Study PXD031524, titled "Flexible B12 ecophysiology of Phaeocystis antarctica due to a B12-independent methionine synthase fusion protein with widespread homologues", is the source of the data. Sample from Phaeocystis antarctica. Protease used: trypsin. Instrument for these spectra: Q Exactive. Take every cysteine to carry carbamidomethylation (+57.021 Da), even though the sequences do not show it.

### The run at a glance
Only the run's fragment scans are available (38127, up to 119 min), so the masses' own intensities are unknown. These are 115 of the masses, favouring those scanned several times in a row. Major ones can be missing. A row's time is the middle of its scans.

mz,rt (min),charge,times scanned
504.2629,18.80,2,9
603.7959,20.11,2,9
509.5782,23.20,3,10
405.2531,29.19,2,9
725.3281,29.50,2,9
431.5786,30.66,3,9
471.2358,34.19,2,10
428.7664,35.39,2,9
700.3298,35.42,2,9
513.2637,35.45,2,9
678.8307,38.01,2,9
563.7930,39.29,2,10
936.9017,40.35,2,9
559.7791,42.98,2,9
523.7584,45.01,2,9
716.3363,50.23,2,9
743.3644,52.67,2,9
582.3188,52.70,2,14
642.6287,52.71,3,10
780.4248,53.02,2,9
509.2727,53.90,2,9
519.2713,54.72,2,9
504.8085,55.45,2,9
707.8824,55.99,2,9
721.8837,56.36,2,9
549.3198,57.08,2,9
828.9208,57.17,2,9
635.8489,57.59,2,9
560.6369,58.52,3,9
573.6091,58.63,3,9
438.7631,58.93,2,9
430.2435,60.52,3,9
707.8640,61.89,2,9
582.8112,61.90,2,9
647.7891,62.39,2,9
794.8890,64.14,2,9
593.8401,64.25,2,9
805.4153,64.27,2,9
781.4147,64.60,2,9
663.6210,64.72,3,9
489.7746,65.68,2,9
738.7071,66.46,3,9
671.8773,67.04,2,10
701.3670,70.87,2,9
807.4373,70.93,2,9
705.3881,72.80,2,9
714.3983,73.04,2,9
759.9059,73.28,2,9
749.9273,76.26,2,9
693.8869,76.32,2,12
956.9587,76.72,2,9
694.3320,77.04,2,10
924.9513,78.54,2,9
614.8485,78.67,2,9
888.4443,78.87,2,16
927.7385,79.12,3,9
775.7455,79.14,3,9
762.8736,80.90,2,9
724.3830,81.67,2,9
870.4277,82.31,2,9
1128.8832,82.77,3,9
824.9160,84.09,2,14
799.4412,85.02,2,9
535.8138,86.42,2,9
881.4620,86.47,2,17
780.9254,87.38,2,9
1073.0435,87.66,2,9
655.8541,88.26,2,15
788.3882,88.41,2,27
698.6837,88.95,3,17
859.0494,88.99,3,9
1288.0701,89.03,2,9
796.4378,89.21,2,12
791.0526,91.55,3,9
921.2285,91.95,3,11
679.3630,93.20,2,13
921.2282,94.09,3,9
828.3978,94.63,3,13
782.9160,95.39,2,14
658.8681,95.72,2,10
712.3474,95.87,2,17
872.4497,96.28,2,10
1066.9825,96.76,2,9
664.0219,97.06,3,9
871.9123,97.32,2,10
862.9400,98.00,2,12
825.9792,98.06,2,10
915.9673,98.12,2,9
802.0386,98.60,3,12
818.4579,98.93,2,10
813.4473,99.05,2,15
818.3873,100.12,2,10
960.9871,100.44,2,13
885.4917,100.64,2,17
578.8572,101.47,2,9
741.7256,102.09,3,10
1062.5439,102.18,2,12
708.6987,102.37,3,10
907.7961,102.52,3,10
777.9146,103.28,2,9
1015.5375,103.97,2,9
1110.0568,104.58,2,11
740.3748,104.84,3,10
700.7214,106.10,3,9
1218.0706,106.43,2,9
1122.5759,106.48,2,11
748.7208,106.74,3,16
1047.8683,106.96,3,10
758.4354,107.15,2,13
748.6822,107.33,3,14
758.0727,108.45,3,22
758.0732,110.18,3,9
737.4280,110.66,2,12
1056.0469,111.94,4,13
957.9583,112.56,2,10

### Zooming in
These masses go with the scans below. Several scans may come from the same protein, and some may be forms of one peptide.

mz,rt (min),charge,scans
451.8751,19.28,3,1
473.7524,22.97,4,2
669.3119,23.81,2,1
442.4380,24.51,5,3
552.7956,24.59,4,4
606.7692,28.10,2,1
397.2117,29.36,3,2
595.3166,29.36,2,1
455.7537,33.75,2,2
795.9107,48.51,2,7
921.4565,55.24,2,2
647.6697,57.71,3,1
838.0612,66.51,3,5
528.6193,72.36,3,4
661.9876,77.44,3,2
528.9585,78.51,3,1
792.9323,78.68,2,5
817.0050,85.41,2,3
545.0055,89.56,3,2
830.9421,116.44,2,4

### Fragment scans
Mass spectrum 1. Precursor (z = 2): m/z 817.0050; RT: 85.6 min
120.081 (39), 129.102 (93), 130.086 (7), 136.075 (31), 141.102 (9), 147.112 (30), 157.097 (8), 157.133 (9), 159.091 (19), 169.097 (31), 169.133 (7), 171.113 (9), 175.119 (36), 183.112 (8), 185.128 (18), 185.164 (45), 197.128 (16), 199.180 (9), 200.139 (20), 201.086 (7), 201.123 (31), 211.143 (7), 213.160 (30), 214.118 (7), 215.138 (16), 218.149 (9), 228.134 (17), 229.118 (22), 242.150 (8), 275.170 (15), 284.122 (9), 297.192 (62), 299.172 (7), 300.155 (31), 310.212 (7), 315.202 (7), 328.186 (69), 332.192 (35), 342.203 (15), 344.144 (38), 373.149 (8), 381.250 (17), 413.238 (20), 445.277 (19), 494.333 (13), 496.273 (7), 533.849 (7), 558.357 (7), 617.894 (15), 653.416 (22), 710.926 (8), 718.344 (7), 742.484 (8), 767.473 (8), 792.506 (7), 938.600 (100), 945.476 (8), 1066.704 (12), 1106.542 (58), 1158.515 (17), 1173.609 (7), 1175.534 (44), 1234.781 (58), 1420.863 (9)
Match: VLDAPAKPVLAILGGAK
Confidence: 0.99
From: Phosphoglycerate kinase (PANT1444_LOCUS7628, A0A7S0HER1)
Annotated peaks: 938.600 y10, 129.102 y1-H2O, 328.186 b3, 297.192 internal PAK, 1234.781 y13, 185.164 a2, 332.192 y4, 300.155 internal LDA, 201.123 y2-NH3, 213.160 b2, 147.112 y1, 653.416 y14++, 200.139 y2-H2O, 445.277 y5, 228.134 internal LGG, 381.250 internal PVLA, 275.170 y3, 617.894 y13++, 494.333 internal PVLAI, 1066.704 y11, 284.122 internal DAP, 1420.863 y15, 218.149 y2, 742.484 y8, 710.926 y15++, 767.473 y16++, 130.086 y1-NH3, 533.849 y11++, 310.212 internal PVL, 299.172 internal LGGA, 558.357 y6, 496.273 b5

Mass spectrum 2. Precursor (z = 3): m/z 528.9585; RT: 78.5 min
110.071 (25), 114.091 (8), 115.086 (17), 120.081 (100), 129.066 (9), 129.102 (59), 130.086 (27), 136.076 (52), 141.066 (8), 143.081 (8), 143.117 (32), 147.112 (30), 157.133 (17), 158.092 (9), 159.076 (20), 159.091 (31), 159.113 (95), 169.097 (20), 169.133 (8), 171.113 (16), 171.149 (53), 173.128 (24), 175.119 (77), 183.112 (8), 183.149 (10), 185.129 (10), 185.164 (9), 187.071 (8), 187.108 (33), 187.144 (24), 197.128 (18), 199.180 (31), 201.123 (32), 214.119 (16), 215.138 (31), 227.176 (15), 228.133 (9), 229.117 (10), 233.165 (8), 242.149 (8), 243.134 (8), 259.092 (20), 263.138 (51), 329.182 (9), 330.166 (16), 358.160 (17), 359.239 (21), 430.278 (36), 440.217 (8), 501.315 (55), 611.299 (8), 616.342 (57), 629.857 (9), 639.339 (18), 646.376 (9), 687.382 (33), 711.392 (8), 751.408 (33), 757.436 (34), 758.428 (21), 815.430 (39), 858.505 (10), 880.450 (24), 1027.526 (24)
Match: VVTLDELGAADAAALR
Confidence: 0.98
From: Plastid lipid-associated protein/fibrillin conserved domain-containing protein (PANT1444_LOCUS8647, A0A7S0HLU9)
Annotated peaks: 175.119 y1, 616.342 y6, 501.315 y5, 171.149 a2, 815.430 y9, 430.278 y4, 687.382 y7, 758.428 y8, 359.239 y3, 639.339 b6-H2O, 358.160 internal LDE, 330.166 internal TLD, 214.119 internal AAA, 158.092 y1-NH3, 242.149 internal LGA

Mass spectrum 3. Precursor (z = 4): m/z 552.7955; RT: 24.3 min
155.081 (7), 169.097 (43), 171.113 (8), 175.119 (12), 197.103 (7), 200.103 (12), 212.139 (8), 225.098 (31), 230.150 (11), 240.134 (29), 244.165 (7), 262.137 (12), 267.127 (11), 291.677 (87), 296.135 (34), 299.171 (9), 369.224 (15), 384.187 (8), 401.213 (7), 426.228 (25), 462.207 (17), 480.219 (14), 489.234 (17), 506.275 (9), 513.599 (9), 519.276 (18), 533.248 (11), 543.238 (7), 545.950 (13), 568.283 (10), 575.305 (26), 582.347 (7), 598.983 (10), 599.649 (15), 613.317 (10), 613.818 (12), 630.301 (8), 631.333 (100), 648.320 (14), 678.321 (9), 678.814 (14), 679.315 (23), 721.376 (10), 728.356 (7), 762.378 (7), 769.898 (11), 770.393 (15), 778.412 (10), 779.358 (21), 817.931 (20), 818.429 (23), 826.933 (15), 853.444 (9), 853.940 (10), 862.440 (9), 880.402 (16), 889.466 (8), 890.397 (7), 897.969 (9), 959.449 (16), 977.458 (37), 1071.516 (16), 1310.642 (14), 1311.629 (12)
Match: STKPAAPPPRPGAEGPDGRPPR
Confidence: 0.90
From: Plectin/eS10 N-terminal domain-containing protein (PANT1444_LOCUS13792, A0A7S0HMZ6)
Annotated peaks: 631.333 y19+++, 291.677 y5++, 169.097 internal PA, 240.134 internal PAA, 575.305 y17+++, 426.228 y8++, 818.429 y16-H2O++ M+1, 817.931 y16-H2O++, 519.276 y15+++, 770.393 y15-NH3++ M+1, 826.933 y16++, 369.224 y3, 175.119 y1, 230.150 internal TK, 769.898 y15-NH3++, 778.412 y15++, 598.983 y18+++, 853.940 y17-NH3++, 897.969 y18++, 299.171 b3-H2O, 853.444 y17-H2O++, 212.139 internal TK-H2O, 582.347 y5, 155.081 internal PG

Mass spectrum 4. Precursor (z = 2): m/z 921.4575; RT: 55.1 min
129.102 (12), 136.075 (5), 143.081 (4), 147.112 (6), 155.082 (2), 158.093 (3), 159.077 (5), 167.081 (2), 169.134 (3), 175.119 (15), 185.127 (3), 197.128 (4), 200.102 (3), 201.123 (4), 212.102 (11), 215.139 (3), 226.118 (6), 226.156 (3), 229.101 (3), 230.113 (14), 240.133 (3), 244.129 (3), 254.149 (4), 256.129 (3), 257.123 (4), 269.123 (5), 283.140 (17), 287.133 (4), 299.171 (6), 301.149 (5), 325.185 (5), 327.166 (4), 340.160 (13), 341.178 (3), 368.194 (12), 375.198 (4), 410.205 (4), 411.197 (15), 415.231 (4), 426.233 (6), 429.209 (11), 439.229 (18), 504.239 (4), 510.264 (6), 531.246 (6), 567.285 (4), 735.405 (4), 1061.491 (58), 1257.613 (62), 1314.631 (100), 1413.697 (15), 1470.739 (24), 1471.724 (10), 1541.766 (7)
Match: AASAAGVGPVPMTVEEAER
Confidence: 0.99
From: AP2/ERF domain-containing protein (PANT1444_LOCUS14743, A0A7S0HSM6)
Annotated peaks: 1314.631 y12, 1257.613 y11, 1061.491 y9, 283.140 b4-H2O, 411.197 b6-H2O, 175.119 y1, 1413.697 y13, 230.113 b3, 212.102 b3-H2O, 429.209 b6, 1541.766 y15, 510.264 b7-H2O, 299.171 internal AAGV, 531.246 y9++, 159.077 internal AS, 301.149 b4, 375.198 y3, 504.239 y4, 567.285 b8-H2O, 254.149 internal VGP, 197.128 internal PV, 143.081 b2, 201.123 internal TV, 287.133 y2-NH3, 169.134 internal PV-CO, 229.101 internal PM, 158.093 y1-NH3, 200.102 internal AAG, 155.082 internal GP

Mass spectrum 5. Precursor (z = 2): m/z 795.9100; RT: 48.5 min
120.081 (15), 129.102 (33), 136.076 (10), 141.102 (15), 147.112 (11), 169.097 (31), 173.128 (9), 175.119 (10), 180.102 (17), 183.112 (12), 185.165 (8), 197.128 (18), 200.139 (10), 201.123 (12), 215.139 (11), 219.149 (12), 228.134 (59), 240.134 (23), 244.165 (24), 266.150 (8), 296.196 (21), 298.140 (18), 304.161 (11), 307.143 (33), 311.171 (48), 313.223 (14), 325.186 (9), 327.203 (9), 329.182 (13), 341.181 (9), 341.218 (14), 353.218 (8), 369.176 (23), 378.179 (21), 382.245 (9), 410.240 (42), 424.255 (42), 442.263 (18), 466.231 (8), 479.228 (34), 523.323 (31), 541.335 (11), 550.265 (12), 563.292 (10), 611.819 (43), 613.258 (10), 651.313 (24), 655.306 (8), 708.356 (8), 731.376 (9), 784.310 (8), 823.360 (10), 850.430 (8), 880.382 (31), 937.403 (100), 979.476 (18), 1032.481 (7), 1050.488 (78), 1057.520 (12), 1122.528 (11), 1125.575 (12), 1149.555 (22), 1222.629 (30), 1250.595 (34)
Match: AGVITVIGGGDTATACK
Confidence: 0.99
From: Phosphoglycerate kinase (PANT1444_LOCUS7628, A0A7S0HER1)
Annotated peaks: 937.403 y10, 1050.488 y11, 228.134 b3, 424.255 b5-H2O, 1250.595 y13, 479.228 y4, 129.102 y1-H2O, 307.143 y2, 880.382 y9, 523.323 b6-H2O, 651.313 y6, 1149.555 y12, 378.179 y3, 197.128 internal IT-H2O, 442.263 b5, 313.223 a4, 341.218 b4, 183.112 internal TV-H2O, 201.123 internal TV, 550.265 y5, 541.335 b6, 215.139 internal IT, 147.112 y1, 200.139 a3, 823.360 y8, 173.128 internal TV-CO, 327.203 internal VIGG, 1032.481 y11-H2O

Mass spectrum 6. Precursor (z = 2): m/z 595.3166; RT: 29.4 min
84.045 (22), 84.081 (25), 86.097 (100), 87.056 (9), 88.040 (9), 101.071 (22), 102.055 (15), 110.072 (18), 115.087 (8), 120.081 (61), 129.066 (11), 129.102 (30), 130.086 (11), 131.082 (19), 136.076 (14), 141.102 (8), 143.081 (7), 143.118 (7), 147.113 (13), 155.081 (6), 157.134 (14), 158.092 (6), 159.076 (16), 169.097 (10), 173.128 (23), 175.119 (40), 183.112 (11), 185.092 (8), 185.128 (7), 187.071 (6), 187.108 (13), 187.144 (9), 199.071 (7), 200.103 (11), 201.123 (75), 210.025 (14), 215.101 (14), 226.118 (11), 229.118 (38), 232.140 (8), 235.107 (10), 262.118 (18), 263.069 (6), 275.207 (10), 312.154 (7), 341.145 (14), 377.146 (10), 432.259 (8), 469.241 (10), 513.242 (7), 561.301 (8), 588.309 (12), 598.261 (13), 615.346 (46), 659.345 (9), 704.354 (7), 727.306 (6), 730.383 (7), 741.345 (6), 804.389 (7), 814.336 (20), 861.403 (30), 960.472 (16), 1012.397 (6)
Match: VDFNVPQDKK
Confidence: 0.90
From: Phosphoglycerate kinase (PANT1444_LOCUS7628, A0A7S0HER1)
Annotated peaks: 120.081 F immonium, 615.346 y5, 129.102 y1-H2O, 84.081 K-NH3 immonium, 84.045 Q-NH3 immonium, 101.071 Q immonium, 215.101 b2, 147.113 y1, 187.108 a2, 130.086 y1-NH3, 275.207 y2, 88.040 D immonium, 87.056 N immonium

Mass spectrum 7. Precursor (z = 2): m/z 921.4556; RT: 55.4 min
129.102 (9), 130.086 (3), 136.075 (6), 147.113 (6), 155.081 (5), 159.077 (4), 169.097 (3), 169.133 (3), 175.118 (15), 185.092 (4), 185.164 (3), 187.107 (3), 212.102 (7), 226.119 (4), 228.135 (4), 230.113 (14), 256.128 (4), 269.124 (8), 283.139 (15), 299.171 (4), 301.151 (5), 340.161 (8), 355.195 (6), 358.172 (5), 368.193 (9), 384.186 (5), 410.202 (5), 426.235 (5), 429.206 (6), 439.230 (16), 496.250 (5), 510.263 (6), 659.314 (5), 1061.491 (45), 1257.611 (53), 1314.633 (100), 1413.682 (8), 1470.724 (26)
Same precursor as scan 4 and at about the same time. Shared peaks include scan 4's b3, b4, b6, y1, y9, y11 and y12.
Match: AASAAGVGPVPMTVEEAER
Confidence: 0.90
From: AP2/ERF domain-containing protein (PANT1444_LOCUS14743, A0A7S0HSM6)
Annotated peaks: 1314.633 y12, 1257.611 y11, 1061.491 y9, 1470.724 y14, 175.118 y1, 283.139 b4-H2O, 230.113 b3, 212.102 b3-H2O, 429.206 b6, 510.263 b7-H2O, 155.081 internal GP, 301.151 b4, 358.172 y3-NH3, 228.135 internal AGV, 159.077 internal AS, 299.171 internal AAGV

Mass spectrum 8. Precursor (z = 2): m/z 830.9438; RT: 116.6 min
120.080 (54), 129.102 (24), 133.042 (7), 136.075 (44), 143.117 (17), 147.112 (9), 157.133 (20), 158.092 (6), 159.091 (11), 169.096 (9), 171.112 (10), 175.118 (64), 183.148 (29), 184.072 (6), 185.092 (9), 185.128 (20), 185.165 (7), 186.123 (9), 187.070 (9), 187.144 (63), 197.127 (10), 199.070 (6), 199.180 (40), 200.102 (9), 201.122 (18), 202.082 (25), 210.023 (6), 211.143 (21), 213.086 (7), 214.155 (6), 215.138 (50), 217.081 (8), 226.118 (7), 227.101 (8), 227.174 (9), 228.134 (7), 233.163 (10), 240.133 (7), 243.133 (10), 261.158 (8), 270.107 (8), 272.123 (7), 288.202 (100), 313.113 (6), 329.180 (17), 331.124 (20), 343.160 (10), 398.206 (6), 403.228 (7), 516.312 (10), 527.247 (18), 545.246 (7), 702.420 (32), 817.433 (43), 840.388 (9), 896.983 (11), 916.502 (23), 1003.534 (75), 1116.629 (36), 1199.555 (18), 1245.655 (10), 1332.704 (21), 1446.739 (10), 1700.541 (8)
Match: TLNSEISVDSVLDIR
Confidence: 0.99
From: CobW C-terminal domain-containing protein (PANT1444_LOCUS19898, A0A7S0NEY4)
Annotated peaks: 288.202 y2, 1003.534 y9, 175.118 y1, 187.144 a2, 215.138 b2, 817.433 y7, 1116.629 y10, 702.420 y6, 202.082 internal NS, 916.502 y8, 1332.704 y12, 331.124 internal NSE, 527.247 b5-H2O, 201.122 internal IS, 329.180 b3, 197.127 b2-H2O, 516.312 y4, 243.133 internal EI, 1446.739 y13, 1245.655 y11, 217.081 internal SE, 228.134 internal LN, 545.246 b5, 403.228 y3, 184.072 internal NS-H2O, 158.092 y1-NH3, 398.206 b4-H2O, 199.070 internal SE-H2O, 313.113 internal NSE-H2O

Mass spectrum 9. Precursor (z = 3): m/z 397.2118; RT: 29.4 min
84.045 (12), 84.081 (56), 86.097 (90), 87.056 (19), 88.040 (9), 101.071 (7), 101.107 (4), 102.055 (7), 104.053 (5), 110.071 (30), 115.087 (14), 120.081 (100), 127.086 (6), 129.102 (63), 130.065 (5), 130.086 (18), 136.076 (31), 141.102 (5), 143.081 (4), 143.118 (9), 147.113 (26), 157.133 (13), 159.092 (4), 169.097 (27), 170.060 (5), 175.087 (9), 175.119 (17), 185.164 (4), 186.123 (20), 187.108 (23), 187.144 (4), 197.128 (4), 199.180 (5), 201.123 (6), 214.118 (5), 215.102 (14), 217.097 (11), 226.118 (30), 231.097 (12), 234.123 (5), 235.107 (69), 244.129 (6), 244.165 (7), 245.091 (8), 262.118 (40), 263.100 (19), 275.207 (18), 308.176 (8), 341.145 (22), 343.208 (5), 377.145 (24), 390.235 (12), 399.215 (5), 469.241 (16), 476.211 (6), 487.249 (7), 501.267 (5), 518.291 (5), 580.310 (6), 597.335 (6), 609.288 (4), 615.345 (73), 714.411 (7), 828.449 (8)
The same neutral mass as scan 6, in a different charge state and at about the same time. The peaks in common include scan 6's b2, y1, y2 and y5.
Match: VDFNVPQDKK
Confidence: 0.99
From: Phosphoglycerate kinase (PANT1444_LOCUS7628, A0A7S0HER1)
Annotated peaks: 120.081 F immonium, 615.345 y5, 129.102 y1-H2O, 84.081 K-NH3 immonium, 147.113 y1, 377.145 internal DFN, 187.108 a2, 341.145 internal PQD, 87.056 N immonium, 275.207 y2, 130.086 y1-NH3, 469.241 internal PQDK, 215.102 b2, 84.045 Q-NH3 immonium, 390.235 y3, 88.040 D immonium, 828.449 y7, 308.176 y5++, 101.071 Q immonium, 714.411 y6, 597.335 y5-H2O, 476.211 b4, 501.267 y4-NH3, 518.291 y4, 101.107 K immonium

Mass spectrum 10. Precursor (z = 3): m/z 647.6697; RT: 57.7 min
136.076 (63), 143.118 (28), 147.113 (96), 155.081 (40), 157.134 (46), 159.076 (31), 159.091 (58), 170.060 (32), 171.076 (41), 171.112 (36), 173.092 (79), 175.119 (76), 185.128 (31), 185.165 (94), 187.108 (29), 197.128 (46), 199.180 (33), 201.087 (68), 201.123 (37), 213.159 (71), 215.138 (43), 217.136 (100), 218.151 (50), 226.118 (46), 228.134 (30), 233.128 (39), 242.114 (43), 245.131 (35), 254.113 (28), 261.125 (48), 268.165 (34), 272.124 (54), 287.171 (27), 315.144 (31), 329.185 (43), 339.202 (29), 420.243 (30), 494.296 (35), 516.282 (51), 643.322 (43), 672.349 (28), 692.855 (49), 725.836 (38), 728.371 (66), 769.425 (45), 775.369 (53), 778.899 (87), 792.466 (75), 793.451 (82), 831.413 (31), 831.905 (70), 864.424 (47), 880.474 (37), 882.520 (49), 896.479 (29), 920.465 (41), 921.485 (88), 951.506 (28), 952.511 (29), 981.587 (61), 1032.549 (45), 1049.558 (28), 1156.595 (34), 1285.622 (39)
Match: EAALTAVEEAQRPLDEAK
Confidence: 0.99
From: Uncharacterized protein (PANT1444_LOCUS7239, A0A7S0ED97)
Annotated peaks: 147.113 y1, 778.899 y14++, 173.092 a2, 201.087 b2, 728.371 y13++, 272.124 b3, 218.151 y2, 692.855 y12++, 643.322 y11++, 329.185 y3-H2O, 201.123 y2-NH3, 1156.595 y10, 672.349 y6, 254.113 b3-H2O

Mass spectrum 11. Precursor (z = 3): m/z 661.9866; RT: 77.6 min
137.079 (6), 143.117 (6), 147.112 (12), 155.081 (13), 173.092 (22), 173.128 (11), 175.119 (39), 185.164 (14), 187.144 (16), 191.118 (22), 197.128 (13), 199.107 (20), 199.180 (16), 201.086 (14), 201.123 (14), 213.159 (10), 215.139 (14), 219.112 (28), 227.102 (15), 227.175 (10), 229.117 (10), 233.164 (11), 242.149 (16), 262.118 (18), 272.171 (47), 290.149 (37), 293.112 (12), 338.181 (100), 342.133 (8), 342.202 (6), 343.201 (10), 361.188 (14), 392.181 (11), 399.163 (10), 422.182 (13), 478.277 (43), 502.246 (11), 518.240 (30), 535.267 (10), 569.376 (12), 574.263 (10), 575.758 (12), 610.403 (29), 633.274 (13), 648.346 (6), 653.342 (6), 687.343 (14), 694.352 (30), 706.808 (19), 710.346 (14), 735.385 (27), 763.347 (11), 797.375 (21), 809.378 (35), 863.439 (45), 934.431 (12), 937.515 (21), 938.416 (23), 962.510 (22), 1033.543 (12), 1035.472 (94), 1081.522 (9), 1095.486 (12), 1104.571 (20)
Match: LQGGSMIYVPEDTDGFVR
Confidence: 0.99
From: CobW C-terminal domain-containing protein (PANT1444_LOCUS19898, A0A7S0NEY4)
Annotated peaks: 338.181 b4-H2O, 1035.472 y9, 478.277 y4, 175.119 y1, 809.378 y7, 518.240 y9++, 694.352 y6, 938.416 y8, 242.149 b2, 687.343 b7, 574.263 b6

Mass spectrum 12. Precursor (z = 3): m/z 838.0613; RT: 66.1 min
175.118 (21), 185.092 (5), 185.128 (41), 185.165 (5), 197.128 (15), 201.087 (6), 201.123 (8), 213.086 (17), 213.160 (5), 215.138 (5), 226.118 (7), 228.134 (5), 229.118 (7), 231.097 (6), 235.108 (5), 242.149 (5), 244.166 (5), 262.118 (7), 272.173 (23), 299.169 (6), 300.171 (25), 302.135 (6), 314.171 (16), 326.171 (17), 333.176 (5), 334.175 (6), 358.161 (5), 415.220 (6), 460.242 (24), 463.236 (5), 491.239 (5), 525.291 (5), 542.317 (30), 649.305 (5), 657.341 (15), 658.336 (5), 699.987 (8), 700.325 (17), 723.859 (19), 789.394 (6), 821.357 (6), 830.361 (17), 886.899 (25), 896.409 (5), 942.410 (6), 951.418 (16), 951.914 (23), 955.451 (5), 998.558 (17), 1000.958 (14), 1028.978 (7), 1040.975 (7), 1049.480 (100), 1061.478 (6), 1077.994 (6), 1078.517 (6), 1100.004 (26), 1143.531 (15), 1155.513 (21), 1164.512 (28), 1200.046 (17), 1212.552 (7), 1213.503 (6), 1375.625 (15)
Match: LAETPVELEEEEEEVD[Methyl]DNRPR
Confidence: 0.20
Other candidates: LAETPVELEEEEE[Methyl]EVDDNRPR - 0.20; LAETPVELEEEEEE[Methyl]VDDNRPR - 0.20; LAETPVELE[Methyl]EEEEEVDDNRPR - 0.05; anything else - 0.35
From: Plastid lipid-associated protein/fibrillin conserved domain-containing protein (PANT1444_LOCUS8647, A0A7S0HLU9), if the peptide is right
Annotated peaks for the leading candidate: 1049.480 y17++, 185.128 b2, 542.317 y4, 1164.512 y19++, 1100.004 y18++, 886.899 y14++, 951.914 y15++ M+1, 272.173 y2, 175.118 y1, 1155.513 y19-H2O++, 830.361 y13++, 213.086 internal ET-H2O, 1200.046 y20++, 326.171 internal PVE, 951.418 y15++, 314.171 b3, 657.341 y5, 1143.531 y9, 197.128 internal PV, 1000.958 y16++, 201.123 internal VE-CO, 229.118 internal VE, 1040.975 y17-NH3++, 201.087 internal AE, 231.097 internal ET, 415.220 b4, 821.357 y13-H2O++, 942.410 y15-H2O++, 302.135 internal AET, 525.291 y4-NH3, 358.161 internal EEV

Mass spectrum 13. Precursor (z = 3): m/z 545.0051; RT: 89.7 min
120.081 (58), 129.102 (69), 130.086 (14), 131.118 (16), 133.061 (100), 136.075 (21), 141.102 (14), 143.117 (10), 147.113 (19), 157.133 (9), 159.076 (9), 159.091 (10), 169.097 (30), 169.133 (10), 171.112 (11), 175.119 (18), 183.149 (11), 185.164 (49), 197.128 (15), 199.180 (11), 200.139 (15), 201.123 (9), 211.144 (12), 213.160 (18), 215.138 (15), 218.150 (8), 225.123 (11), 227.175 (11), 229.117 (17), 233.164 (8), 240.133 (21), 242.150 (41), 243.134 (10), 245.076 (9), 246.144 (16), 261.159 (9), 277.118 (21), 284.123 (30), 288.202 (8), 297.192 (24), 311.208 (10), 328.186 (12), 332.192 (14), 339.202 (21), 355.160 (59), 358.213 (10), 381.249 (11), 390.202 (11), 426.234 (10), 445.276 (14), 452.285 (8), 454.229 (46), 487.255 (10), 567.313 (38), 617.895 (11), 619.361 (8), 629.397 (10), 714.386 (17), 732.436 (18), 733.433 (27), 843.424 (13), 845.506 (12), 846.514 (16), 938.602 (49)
The same neutral mass as scan 1, in a different charge state, but 4 min later. Recurring here: that scan's b2, b3, y1, y2, y4, y5, y10 and y13++.
Match: VLDAPAKPVLAILGGAK
Confidence: 0.99
From: Phosphoglycerate kinase (PANT1444_LOCUS7628, A0A7S0HER1)
Annotated peaks: 129.102 y1-H2O, 355.160 internal DAPA, 185.164 a2, 938.602 y10, 567.313 b6, 284.123 internal DAP, 297.192 internal PAK, 240.133 internal APA, 339.202 b7-H2O++, 147.113 y1, 213.160 b2, 200.139 y2-H2O, 332.192 y4, 130.086 y1-NH3, 445.276 y5, 328.186 b3, 381.249 internal PVLA, 617.895 y13++, 629.397 y7, 201.123 y2-NH3, 218.150 y2

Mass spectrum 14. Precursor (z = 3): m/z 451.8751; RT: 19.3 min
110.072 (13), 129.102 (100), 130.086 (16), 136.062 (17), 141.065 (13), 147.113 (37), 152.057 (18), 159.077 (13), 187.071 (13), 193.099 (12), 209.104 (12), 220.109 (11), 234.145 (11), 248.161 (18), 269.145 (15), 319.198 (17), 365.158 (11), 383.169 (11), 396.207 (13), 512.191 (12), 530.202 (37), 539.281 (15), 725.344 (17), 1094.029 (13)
Match: AHSSM[Oxidation]VGEGYATK
Confidence: 0.99
From: Phosphoglycerate kinase (PANT1444_LOCUS7628, A0A7S0HER1)
Annotated peaks: 129.102 y1-H2O, 530.202 b5, 147.113 y1, 248.161 y2, 319.198 y3, 725.344 y7, 130.086 y1-NH3, 539.281 y5, 110.072 H immonium, 159.077 internal GE-CO, 187.071 internal GE, 512.191 b5-H2O, 209.104 b2, 365.158 b4-H2O, 383.169 b4

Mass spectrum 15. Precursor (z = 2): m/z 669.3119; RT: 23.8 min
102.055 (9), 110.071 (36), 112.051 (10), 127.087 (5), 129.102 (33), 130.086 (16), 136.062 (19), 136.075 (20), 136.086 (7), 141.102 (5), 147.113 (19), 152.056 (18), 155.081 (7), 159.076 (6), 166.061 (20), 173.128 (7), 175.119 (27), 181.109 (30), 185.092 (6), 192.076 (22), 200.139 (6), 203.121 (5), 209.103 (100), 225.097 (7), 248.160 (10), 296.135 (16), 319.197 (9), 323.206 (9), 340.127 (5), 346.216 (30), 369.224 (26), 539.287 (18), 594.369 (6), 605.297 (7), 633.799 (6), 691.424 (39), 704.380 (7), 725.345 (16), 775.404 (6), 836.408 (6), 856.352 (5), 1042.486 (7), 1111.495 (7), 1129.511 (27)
Compared with scan 14, this peptide measures about 15.99 Da lighter. Shared peaks include that scan's b2, y1, y2, y3, y5 and y7.
Match: AHSSMVGEGYATK
Confidence: 0.99
From: Phosphoglycerate kinase (PANT1444_LOCUS7628, A0A7S0HER1)
Annotated peaks: 209.103 b2, 110.071 H immonium, 129.102 y1-H2O, 181.109 a2, 1129.511 y11, 136.075 Y immonium, 147.113 y1, 539.287 y5, 725.345 y7, 130.086 y1-NH3, 296.135 b3, 248.160 y2, 319.197 y3, 102.055 E immonium, 1042.486 y10, 225.097 internal HS, 856.352 b9

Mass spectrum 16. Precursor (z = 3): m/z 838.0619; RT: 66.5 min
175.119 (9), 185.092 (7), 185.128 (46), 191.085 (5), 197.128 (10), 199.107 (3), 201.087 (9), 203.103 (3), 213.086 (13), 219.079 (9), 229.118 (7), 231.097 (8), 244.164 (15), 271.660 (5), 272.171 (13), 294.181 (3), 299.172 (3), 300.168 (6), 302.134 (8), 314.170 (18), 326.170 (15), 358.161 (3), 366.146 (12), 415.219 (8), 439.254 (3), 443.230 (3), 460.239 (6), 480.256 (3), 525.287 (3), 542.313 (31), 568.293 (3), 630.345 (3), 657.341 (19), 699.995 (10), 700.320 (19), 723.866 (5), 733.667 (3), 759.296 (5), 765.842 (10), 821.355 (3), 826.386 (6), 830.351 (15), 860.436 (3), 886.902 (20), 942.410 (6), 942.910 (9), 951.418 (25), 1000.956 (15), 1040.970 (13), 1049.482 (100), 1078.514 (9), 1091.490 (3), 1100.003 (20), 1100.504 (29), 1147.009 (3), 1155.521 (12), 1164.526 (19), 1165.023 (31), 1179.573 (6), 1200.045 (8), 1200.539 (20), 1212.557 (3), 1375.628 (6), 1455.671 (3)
Match: unknown

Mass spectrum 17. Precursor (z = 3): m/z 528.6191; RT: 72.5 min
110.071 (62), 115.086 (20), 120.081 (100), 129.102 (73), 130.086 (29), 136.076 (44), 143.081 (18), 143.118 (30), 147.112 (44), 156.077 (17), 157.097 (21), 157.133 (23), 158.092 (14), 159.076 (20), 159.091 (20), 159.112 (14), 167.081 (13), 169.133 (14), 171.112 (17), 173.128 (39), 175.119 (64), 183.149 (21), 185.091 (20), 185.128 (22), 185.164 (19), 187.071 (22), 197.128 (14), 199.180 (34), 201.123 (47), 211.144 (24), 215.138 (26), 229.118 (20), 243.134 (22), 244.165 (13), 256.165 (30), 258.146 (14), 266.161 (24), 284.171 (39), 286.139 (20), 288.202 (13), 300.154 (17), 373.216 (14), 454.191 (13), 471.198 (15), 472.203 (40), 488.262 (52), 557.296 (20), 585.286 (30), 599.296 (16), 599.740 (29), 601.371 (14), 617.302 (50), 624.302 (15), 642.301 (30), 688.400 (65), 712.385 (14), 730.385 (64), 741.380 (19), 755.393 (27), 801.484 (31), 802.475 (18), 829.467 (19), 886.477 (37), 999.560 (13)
Match: IPSTGELGVLEGFHK
Confidence: 0.99
From: Plastid lipid-associated protein/fibrillin conserved domain-containing protein (PANT1444_LOCUS8647, A0A7S0HLU9)
Annotated peaks: 120.081 F immonium, 129.102 y1-H2O, 730.385 y6, 110.071 H immonium, 488.262 y4, 617.302 y5, 147.112 y1, 472.203 internal PSTGE, 284.171 y2, 886.477 y8, 585.286 b6, 130.086 y1-NH3, 755.393 b8, 266.161 y2-H2O, 211.144 b2, 183.149 a2, 286.139 internal PST, 300.154 internal GEL, 599.296 y5-H2O, 471.198 internal EGFH, 999.560 y9

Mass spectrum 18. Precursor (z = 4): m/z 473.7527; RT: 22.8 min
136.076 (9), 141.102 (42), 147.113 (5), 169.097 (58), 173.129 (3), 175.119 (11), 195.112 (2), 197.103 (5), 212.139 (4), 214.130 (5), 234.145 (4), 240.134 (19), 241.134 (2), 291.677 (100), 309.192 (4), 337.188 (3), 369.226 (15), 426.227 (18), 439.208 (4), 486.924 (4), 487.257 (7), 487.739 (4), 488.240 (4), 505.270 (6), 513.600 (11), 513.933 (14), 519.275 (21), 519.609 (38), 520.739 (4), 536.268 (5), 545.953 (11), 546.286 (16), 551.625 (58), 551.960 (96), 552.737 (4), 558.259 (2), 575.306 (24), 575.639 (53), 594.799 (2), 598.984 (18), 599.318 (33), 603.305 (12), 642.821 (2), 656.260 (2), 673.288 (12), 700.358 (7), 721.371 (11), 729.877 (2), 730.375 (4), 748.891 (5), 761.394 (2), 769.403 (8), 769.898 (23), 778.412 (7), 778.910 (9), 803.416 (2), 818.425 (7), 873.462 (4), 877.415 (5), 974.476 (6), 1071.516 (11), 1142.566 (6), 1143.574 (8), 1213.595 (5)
Compared with scan 3, this peptide measures about 316.17 Da lighter. Shared peaks include scan 3's y1, y3, y5++, y8++, y15++, y15+++, y17+++ and y18+++.
Match: PAAPPPRPGAEGPDGRPPR
Confidence: 0.99
From: Plectin/eS10 N-terminal domain-containing protein (PANT1444_LOCUS13792, A0A7S0HMZ6)
Annotated peaks: 291.677 y5++, 551.960 y16+++ M+1, 551.625 y16+++, 169.097 b2, 141.102 a2, 519.609 y15+++ M+1, 599.318 y18+++ M+1, 575.306 y17+++, 769.898 y15-NH3++, 519.275 y15+++, 240.134 b3, 426.227 y8++, 598.984 y18+++, 369.226 y3, 603.305 y12++, 175.119 y1, 721.371 y14-NH3++, 778.910 y15++ M+1, 769.403 y15-H2O++, 487.257 y14+++ M+1, 778.412 y15++, 818.425 y16-NH3++, 214.130 internal GR, 486.924 y14+++, 212.139 a3, 309.192 a4, 337.188 b4, 729.877 y14++, 195.112 internal PP

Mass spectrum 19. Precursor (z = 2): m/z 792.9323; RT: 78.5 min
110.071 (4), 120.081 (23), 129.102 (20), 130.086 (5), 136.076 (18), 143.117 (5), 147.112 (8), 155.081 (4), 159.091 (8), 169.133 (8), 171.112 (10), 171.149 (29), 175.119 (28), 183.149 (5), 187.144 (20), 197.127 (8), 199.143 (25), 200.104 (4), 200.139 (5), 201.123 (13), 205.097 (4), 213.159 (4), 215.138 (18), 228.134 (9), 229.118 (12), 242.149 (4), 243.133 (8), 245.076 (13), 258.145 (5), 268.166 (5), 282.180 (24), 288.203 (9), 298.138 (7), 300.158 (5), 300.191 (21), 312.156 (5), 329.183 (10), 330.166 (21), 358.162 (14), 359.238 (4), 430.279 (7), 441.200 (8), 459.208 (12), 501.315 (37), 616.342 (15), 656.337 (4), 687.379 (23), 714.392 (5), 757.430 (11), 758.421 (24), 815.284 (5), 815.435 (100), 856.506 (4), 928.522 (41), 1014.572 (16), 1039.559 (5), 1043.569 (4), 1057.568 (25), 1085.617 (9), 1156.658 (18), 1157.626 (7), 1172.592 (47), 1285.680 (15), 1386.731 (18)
Same neutral mass as scan 2, in a different charge state and at about the same time. Recurring here: scan 2's y1, y3, y4, y5, y6, y7, y8 and y9.
Match: VVTLDELGAADAAALR
Confidence: 0.99
From: Plastid lipid-associated protein/fibrillin conserved domain-containing protein (PANT1444_LOCUS8647, A0A7S0HLU9)
Annotated peaks: 815.435 y9, 1172.592 y12, 928.522 y10, 501.315 y5, 171.149 a2, 175.119 y1, 1057.568 y11, 199.143 b2, 758.421 y8, 282.180 b3-H2O, 687.379 y7, 300.191 b3, 330.166 internal TLD, 187.144 internal TL-CO, 215.138 internal TL, 1386.731 y14, 1285.680 y13, 616.342 y6, 358.162 internal LDE, 245.076 internal DE, 201.123 internal VT, 229.118 internal LD, 459.208 internal TLDE, 171.112 internal LG, 288.203 y2, 197.127 internal TL-H2O, 243.133 internal EL, 430.279 y4, 300.158 internal ELG, 143.117 internal LG-CO, 1039.559 y11-H2O, 312.156 internal TLD-H2O, 200.104 internal GAA, 359.238 y3, 242.149 internal LGA

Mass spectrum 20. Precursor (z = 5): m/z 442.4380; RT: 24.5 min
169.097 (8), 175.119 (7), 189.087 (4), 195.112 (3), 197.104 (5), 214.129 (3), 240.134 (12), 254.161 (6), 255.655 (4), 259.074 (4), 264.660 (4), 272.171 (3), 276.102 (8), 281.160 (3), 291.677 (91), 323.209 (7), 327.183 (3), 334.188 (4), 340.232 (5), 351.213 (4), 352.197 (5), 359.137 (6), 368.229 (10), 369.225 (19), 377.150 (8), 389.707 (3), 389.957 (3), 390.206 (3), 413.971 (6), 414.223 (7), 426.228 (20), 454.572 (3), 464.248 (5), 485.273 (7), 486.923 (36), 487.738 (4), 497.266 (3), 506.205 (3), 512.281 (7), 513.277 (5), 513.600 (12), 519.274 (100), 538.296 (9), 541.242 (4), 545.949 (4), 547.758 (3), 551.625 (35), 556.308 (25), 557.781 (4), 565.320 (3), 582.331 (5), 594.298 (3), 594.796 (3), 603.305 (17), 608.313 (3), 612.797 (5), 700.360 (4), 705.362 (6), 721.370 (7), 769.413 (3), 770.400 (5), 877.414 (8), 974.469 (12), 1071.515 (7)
The same neutral mass as scan 3, in a different charge state and at about the same time. The peaks in common include that scan's y1, y3, y5++, y8++ and y15+++.
Match: STKPAAPPPRPGAEGPDGRPPR
Confidence: 0.99
From: Plectin/eS10 N-terminal domain-containing protein (PANT1444_LOCUS13792, A0A7S0HMZ6)
Annotated peaks: 519.274 y15+++, 291.677 y5++, 486.923 y14+++, 551.625 y16+++, 556.308 b6, 426.228 y8++, 369.225 y3, 603.305 y12++, 240.134 internal PAA, 368.229 internal KPAA, 538.296 b6-H2O, 169.097 internal PA, 485.273 b5, 175.119 y1, 721.370 y14-NH3++, 254.161 y2-H2O, 352.197 y3-NH3, 351.213 y3-H2O, 189.087 b2, 195.112 internal PP, 454.572 y13+++, 594.796 y12-NH3++, 565.320 y5-NH3, 327.183 b7++, 272.171 y2, 214.129 internal GR, 608.313 internal PRPGAE, 594.298 y12-H2O++

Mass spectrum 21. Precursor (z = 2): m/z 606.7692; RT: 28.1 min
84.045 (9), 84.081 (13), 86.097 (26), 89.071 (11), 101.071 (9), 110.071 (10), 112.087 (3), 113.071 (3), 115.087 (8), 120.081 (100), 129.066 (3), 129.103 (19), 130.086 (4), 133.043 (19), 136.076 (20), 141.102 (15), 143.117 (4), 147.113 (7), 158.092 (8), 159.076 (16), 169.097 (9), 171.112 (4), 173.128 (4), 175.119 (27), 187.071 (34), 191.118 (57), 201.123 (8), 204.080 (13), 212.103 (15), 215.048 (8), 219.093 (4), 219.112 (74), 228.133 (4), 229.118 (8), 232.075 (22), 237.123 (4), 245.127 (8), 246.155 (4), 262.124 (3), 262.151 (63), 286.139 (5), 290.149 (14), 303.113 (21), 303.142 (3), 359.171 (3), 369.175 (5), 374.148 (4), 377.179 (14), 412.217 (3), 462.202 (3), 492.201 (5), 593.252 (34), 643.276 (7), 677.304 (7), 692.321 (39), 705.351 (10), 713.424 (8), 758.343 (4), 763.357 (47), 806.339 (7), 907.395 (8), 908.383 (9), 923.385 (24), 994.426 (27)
Match: FAACAVTDDSR
Confidence: 0.99
From: CobW C-terminal domain-containing protein (PANT1444_LOCUS19898, A0A7S0NEY4)
Annotated peaks: 120.081 F immonium, 219.112 b2, 262.151 y2, 191.118 a2, 763.357 y7, 692.321 y6, 593.252 y5, 175.119 y1, 994.426 y9, 923.385 y8, 232.075 internal AC, 303.113 internal AAC, 133.043 C(cam) immonium, 290.149 b3, 377.179 y3, 204.080 internal AC-CO, 201.123 internal VT, 158.092 y1-NH3, 245.127 y2-NH3, 492.201 y4, 171.112 internal AV, 173.128 internal VT-CO, 143.117 internal AV-CO, 374.148 internal AACA, 112.087 R-NH3 immonium, 359.171 y3-H2O, 462.202 y8++

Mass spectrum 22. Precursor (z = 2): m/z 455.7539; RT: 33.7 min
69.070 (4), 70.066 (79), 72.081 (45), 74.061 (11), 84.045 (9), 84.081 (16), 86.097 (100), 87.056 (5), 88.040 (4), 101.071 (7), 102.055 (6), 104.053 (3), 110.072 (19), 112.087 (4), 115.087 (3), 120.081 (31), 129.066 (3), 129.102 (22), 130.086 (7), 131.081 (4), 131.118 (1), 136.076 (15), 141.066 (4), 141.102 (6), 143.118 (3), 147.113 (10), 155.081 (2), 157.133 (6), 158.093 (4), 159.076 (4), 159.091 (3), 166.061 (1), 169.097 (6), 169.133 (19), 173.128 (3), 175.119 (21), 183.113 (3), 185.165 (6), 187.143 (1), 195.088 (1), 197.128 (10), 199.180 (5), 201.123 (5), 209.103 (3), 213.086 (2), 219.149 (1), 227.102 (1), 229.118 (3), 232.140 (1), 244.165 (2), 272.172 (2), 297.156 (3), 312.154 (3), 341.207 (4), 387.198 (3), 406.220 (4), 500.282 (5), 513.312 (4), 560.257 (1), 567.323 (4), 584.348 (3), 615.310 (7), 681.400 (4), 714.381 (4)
Match: VPVDLPDR
Confidence: 0.99
From: AAA+ ATPase domain-containing protein (PANT1444_LOCUS8051, A0A7S0HLB4)
Annotated peaks: 86.097 L/I immonium, 70.066 P immonium, 72.081 V immonium, 175.119 y1, 169.133 a2, 197.128 b2, 615.310 y5, 500.282 y4, 201.123 internal DL-CO, 158.093 y1-NH3, 88.040 D immonium, 112.087 R-NH3 immonium, 406.220 y7++, 714.381 y6, 387.198 y3, 229.118 internal DL, 312.154 internal PVD, 213.086 internal PD

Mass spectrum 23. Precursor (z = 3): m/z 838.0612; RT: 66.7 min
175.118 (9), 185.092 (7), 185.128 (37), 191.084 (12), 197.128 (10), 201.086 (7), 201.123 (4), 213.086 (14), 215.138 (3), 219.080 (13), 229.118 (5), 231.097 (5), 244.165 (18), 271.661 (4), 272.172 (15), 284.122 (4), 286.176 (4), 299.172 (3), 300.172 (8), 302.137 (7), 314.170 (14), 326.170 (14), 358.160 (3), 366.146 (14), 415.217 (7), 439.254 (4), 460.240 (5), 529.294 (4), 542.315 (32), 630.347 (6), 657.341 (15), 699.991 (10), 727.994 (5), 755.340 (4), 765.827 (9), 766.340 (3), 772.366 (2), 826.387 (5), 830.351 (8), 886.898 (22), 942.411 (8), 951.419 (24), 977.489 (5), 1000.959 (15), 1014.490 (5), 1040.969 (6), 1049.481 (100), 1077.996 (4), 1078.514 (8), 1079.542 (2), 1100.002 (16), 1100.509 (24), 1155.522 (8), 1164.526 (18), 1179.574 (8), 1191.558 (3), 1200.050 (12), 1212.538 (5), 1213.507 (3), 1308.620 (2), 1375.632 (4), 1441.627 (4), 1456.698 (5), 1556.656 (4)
Match: LAETPVELEEEEEE[Methyl]VDDNRPR
Confidence: 0.55
Other candidates: LAETPVELEE[Methyl]EEEEVDDNRPR - 0.05; LAETPVELEEE[Methyl]EEEVDDNRPR - 0.05; LAETPVELEEEE[Methyl]EEVDDNRPR - 0.05; anything else - 0.30
From: Plastid lipid-associated protein/fibrillin conserved domain-containing protein (PANT1444_LOCUS8647, A0A7S0HLU9), if the peptide is right
Annotated peaks for the leading candidate: 1049.481 y17++, 185.128 b2, 542.315 y4, 1100.509 y18++ M+1, 951.419 y15++, 886.898 y14++, 1164.526 y19++, 1100.002 y18++, 272.172 y2, 657.341 y5, 1000.959 y16++, 326.170 internal PVE, 213.086 internal ET-H2O, 314.170 b3, 1200.050 y20++, 197.128 internal PV, 765.827 y12++, 175.118 y1, 1155.522 y19-H2O++, 830.351 y13++, 942.411 y15-H2O++, 201.086 internal AE, 415.217 b4, 1040.969 y17-NH3++, 231.097 internal ET, 229.118 internal VE, 1014.490 y8, 439.254 internal PVEL, 271.661 y4++, 755.340 y6-NH3, 201.123 internal VE-CO, 286.176 a3, 358.160 internal E[Methyl]VD, 772.366 y6

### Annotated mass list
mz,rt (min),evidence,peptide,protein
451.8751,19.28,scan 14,AHSSM[Oxidation]VGEGYATK,Phosphoglycerate kinase (A0A7S0HER1)
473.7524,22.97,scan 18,PAAPPPRPGAEGPDGRPPR,Plectin/eS10 N-terminal domain-containing protein (A0A7S0HMZ6)
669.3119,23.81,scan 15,AHSSMVGEGYATK,Phosphoglycerate kinase (A0A7S0HER1)
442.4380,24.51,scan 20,STKPAAPPPRPGAEGPDGRPPR,Plectin/eS10 N-terminal domain-containing protein (A0A7S0HMZ6)
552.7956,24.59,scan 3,STKPAAPPPRPGAEGPDGRPPR,Plectin/eS10 N-terminal domain-containing protein (A0A7S0HMZ6)
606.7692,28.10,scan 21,FAACAVTDDSR,CobW C-terminal domain-containing protein (A0A7S0NEY4)
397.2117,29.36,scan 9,VDFNVPQDKK,Phosphoglycerate kinase (A0A7S0HER1)
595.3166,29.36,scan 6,VDFNVPQDKK,Phosphoglycerate kinase (A0A7S0HER1)
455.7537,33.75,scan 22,VPVDLPDR,AAA+ ATPase domain-containing protein (A0A7S0HLB4)
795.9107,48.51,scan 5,AGVITVIGGGDTATACK,Phosphoglycerate kinase (A0A7S0HER1)
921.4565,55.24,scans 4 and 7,AASAAGVGPVPMTVEEAER,AP2/ERF domain-containing protein (A0A7S0HSM6)
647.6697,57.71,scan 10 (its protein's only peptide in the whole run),EAALTAVEEAQRPLDEAK,Uncharacterized protein (A0A7S0ED97) (rests on one peptide)
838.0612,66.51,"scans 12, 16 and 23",LAETPVELEEEEEE[Methyl]VDDNRPR (uncertain),"Plastid lipid-associated protein/fibrillin conserved domain-containing protein (A0A7S0HLU9), if the peptide is right"
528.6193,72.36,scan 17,IPSTGELGVLEGFHK,Plastid lipid-associated protein/fibrillin conserved domain-containing protein (A0A7S0HLU9)
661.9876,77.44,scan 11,LQGGSMIYVPEDTDGFVR,CobW C-terminal domain-containing protein (A0A7S0NEY4)
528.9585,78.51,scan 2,VVTLDELGAADAAALR,Plastid lipid-associated protein/fibrillin conserved domain-containing protein (A0A7S0HLU9)
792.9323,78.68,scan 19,VVTLDELGAADAAALR,Plastid lipid-associated protein/fibrillin conserved domain-containing protein (A0A7S0HLU9)
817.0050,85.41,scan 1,VLDAPAKPVLAILGGAK,Phosphoglycerate kinase (A0A7S0HER1)
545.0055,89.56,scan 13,VLDAPAKPVLAILGGAK,Phosphoglycerate kinase (A0A7S0HER1)
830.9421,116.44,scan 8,TLNSEISVDSVLDIR,CobW C-terminal domain-containing protein (A0A7S0NEY4)

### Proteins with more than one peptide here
- Scans 1, 5, 6, 9, 13, 14 and 15: 4 peptides of Phosphoglycerate kinase (PANT1444_LOCUS7628, A0A7S0HER1). These scans cover residues 34-43, 185-197, 213-229 and 378-394 of its 430 residues.
- Scans 2, 17 and 19: 2 peptides of Plastid lipid-associated protein/fibrillin conserved domain-containing protein (PANT1444_LOCUS8647, A0A7S0HLU9). These scans cover residues 52-67 and 171-185 of its 281 residues. Scans 12 and 23 may belong here too.
- Scans 3, 18 and 20: 2 peptides of Plectin/eS10 N-terminal domain-containing protein (PANT1444_LOCUS13792, A0A7S0HMZ6). These scans cover residues 94-115 of its 151 residues.
- Scans 8, 11 and 21: 3 peptides of CobW C-terminal domain-containing protein (PANT1444_LOCUS19898, A0A7S0NEY4). These scans cover residues 58-72, 189-199 and 249-266 of its 268 residues.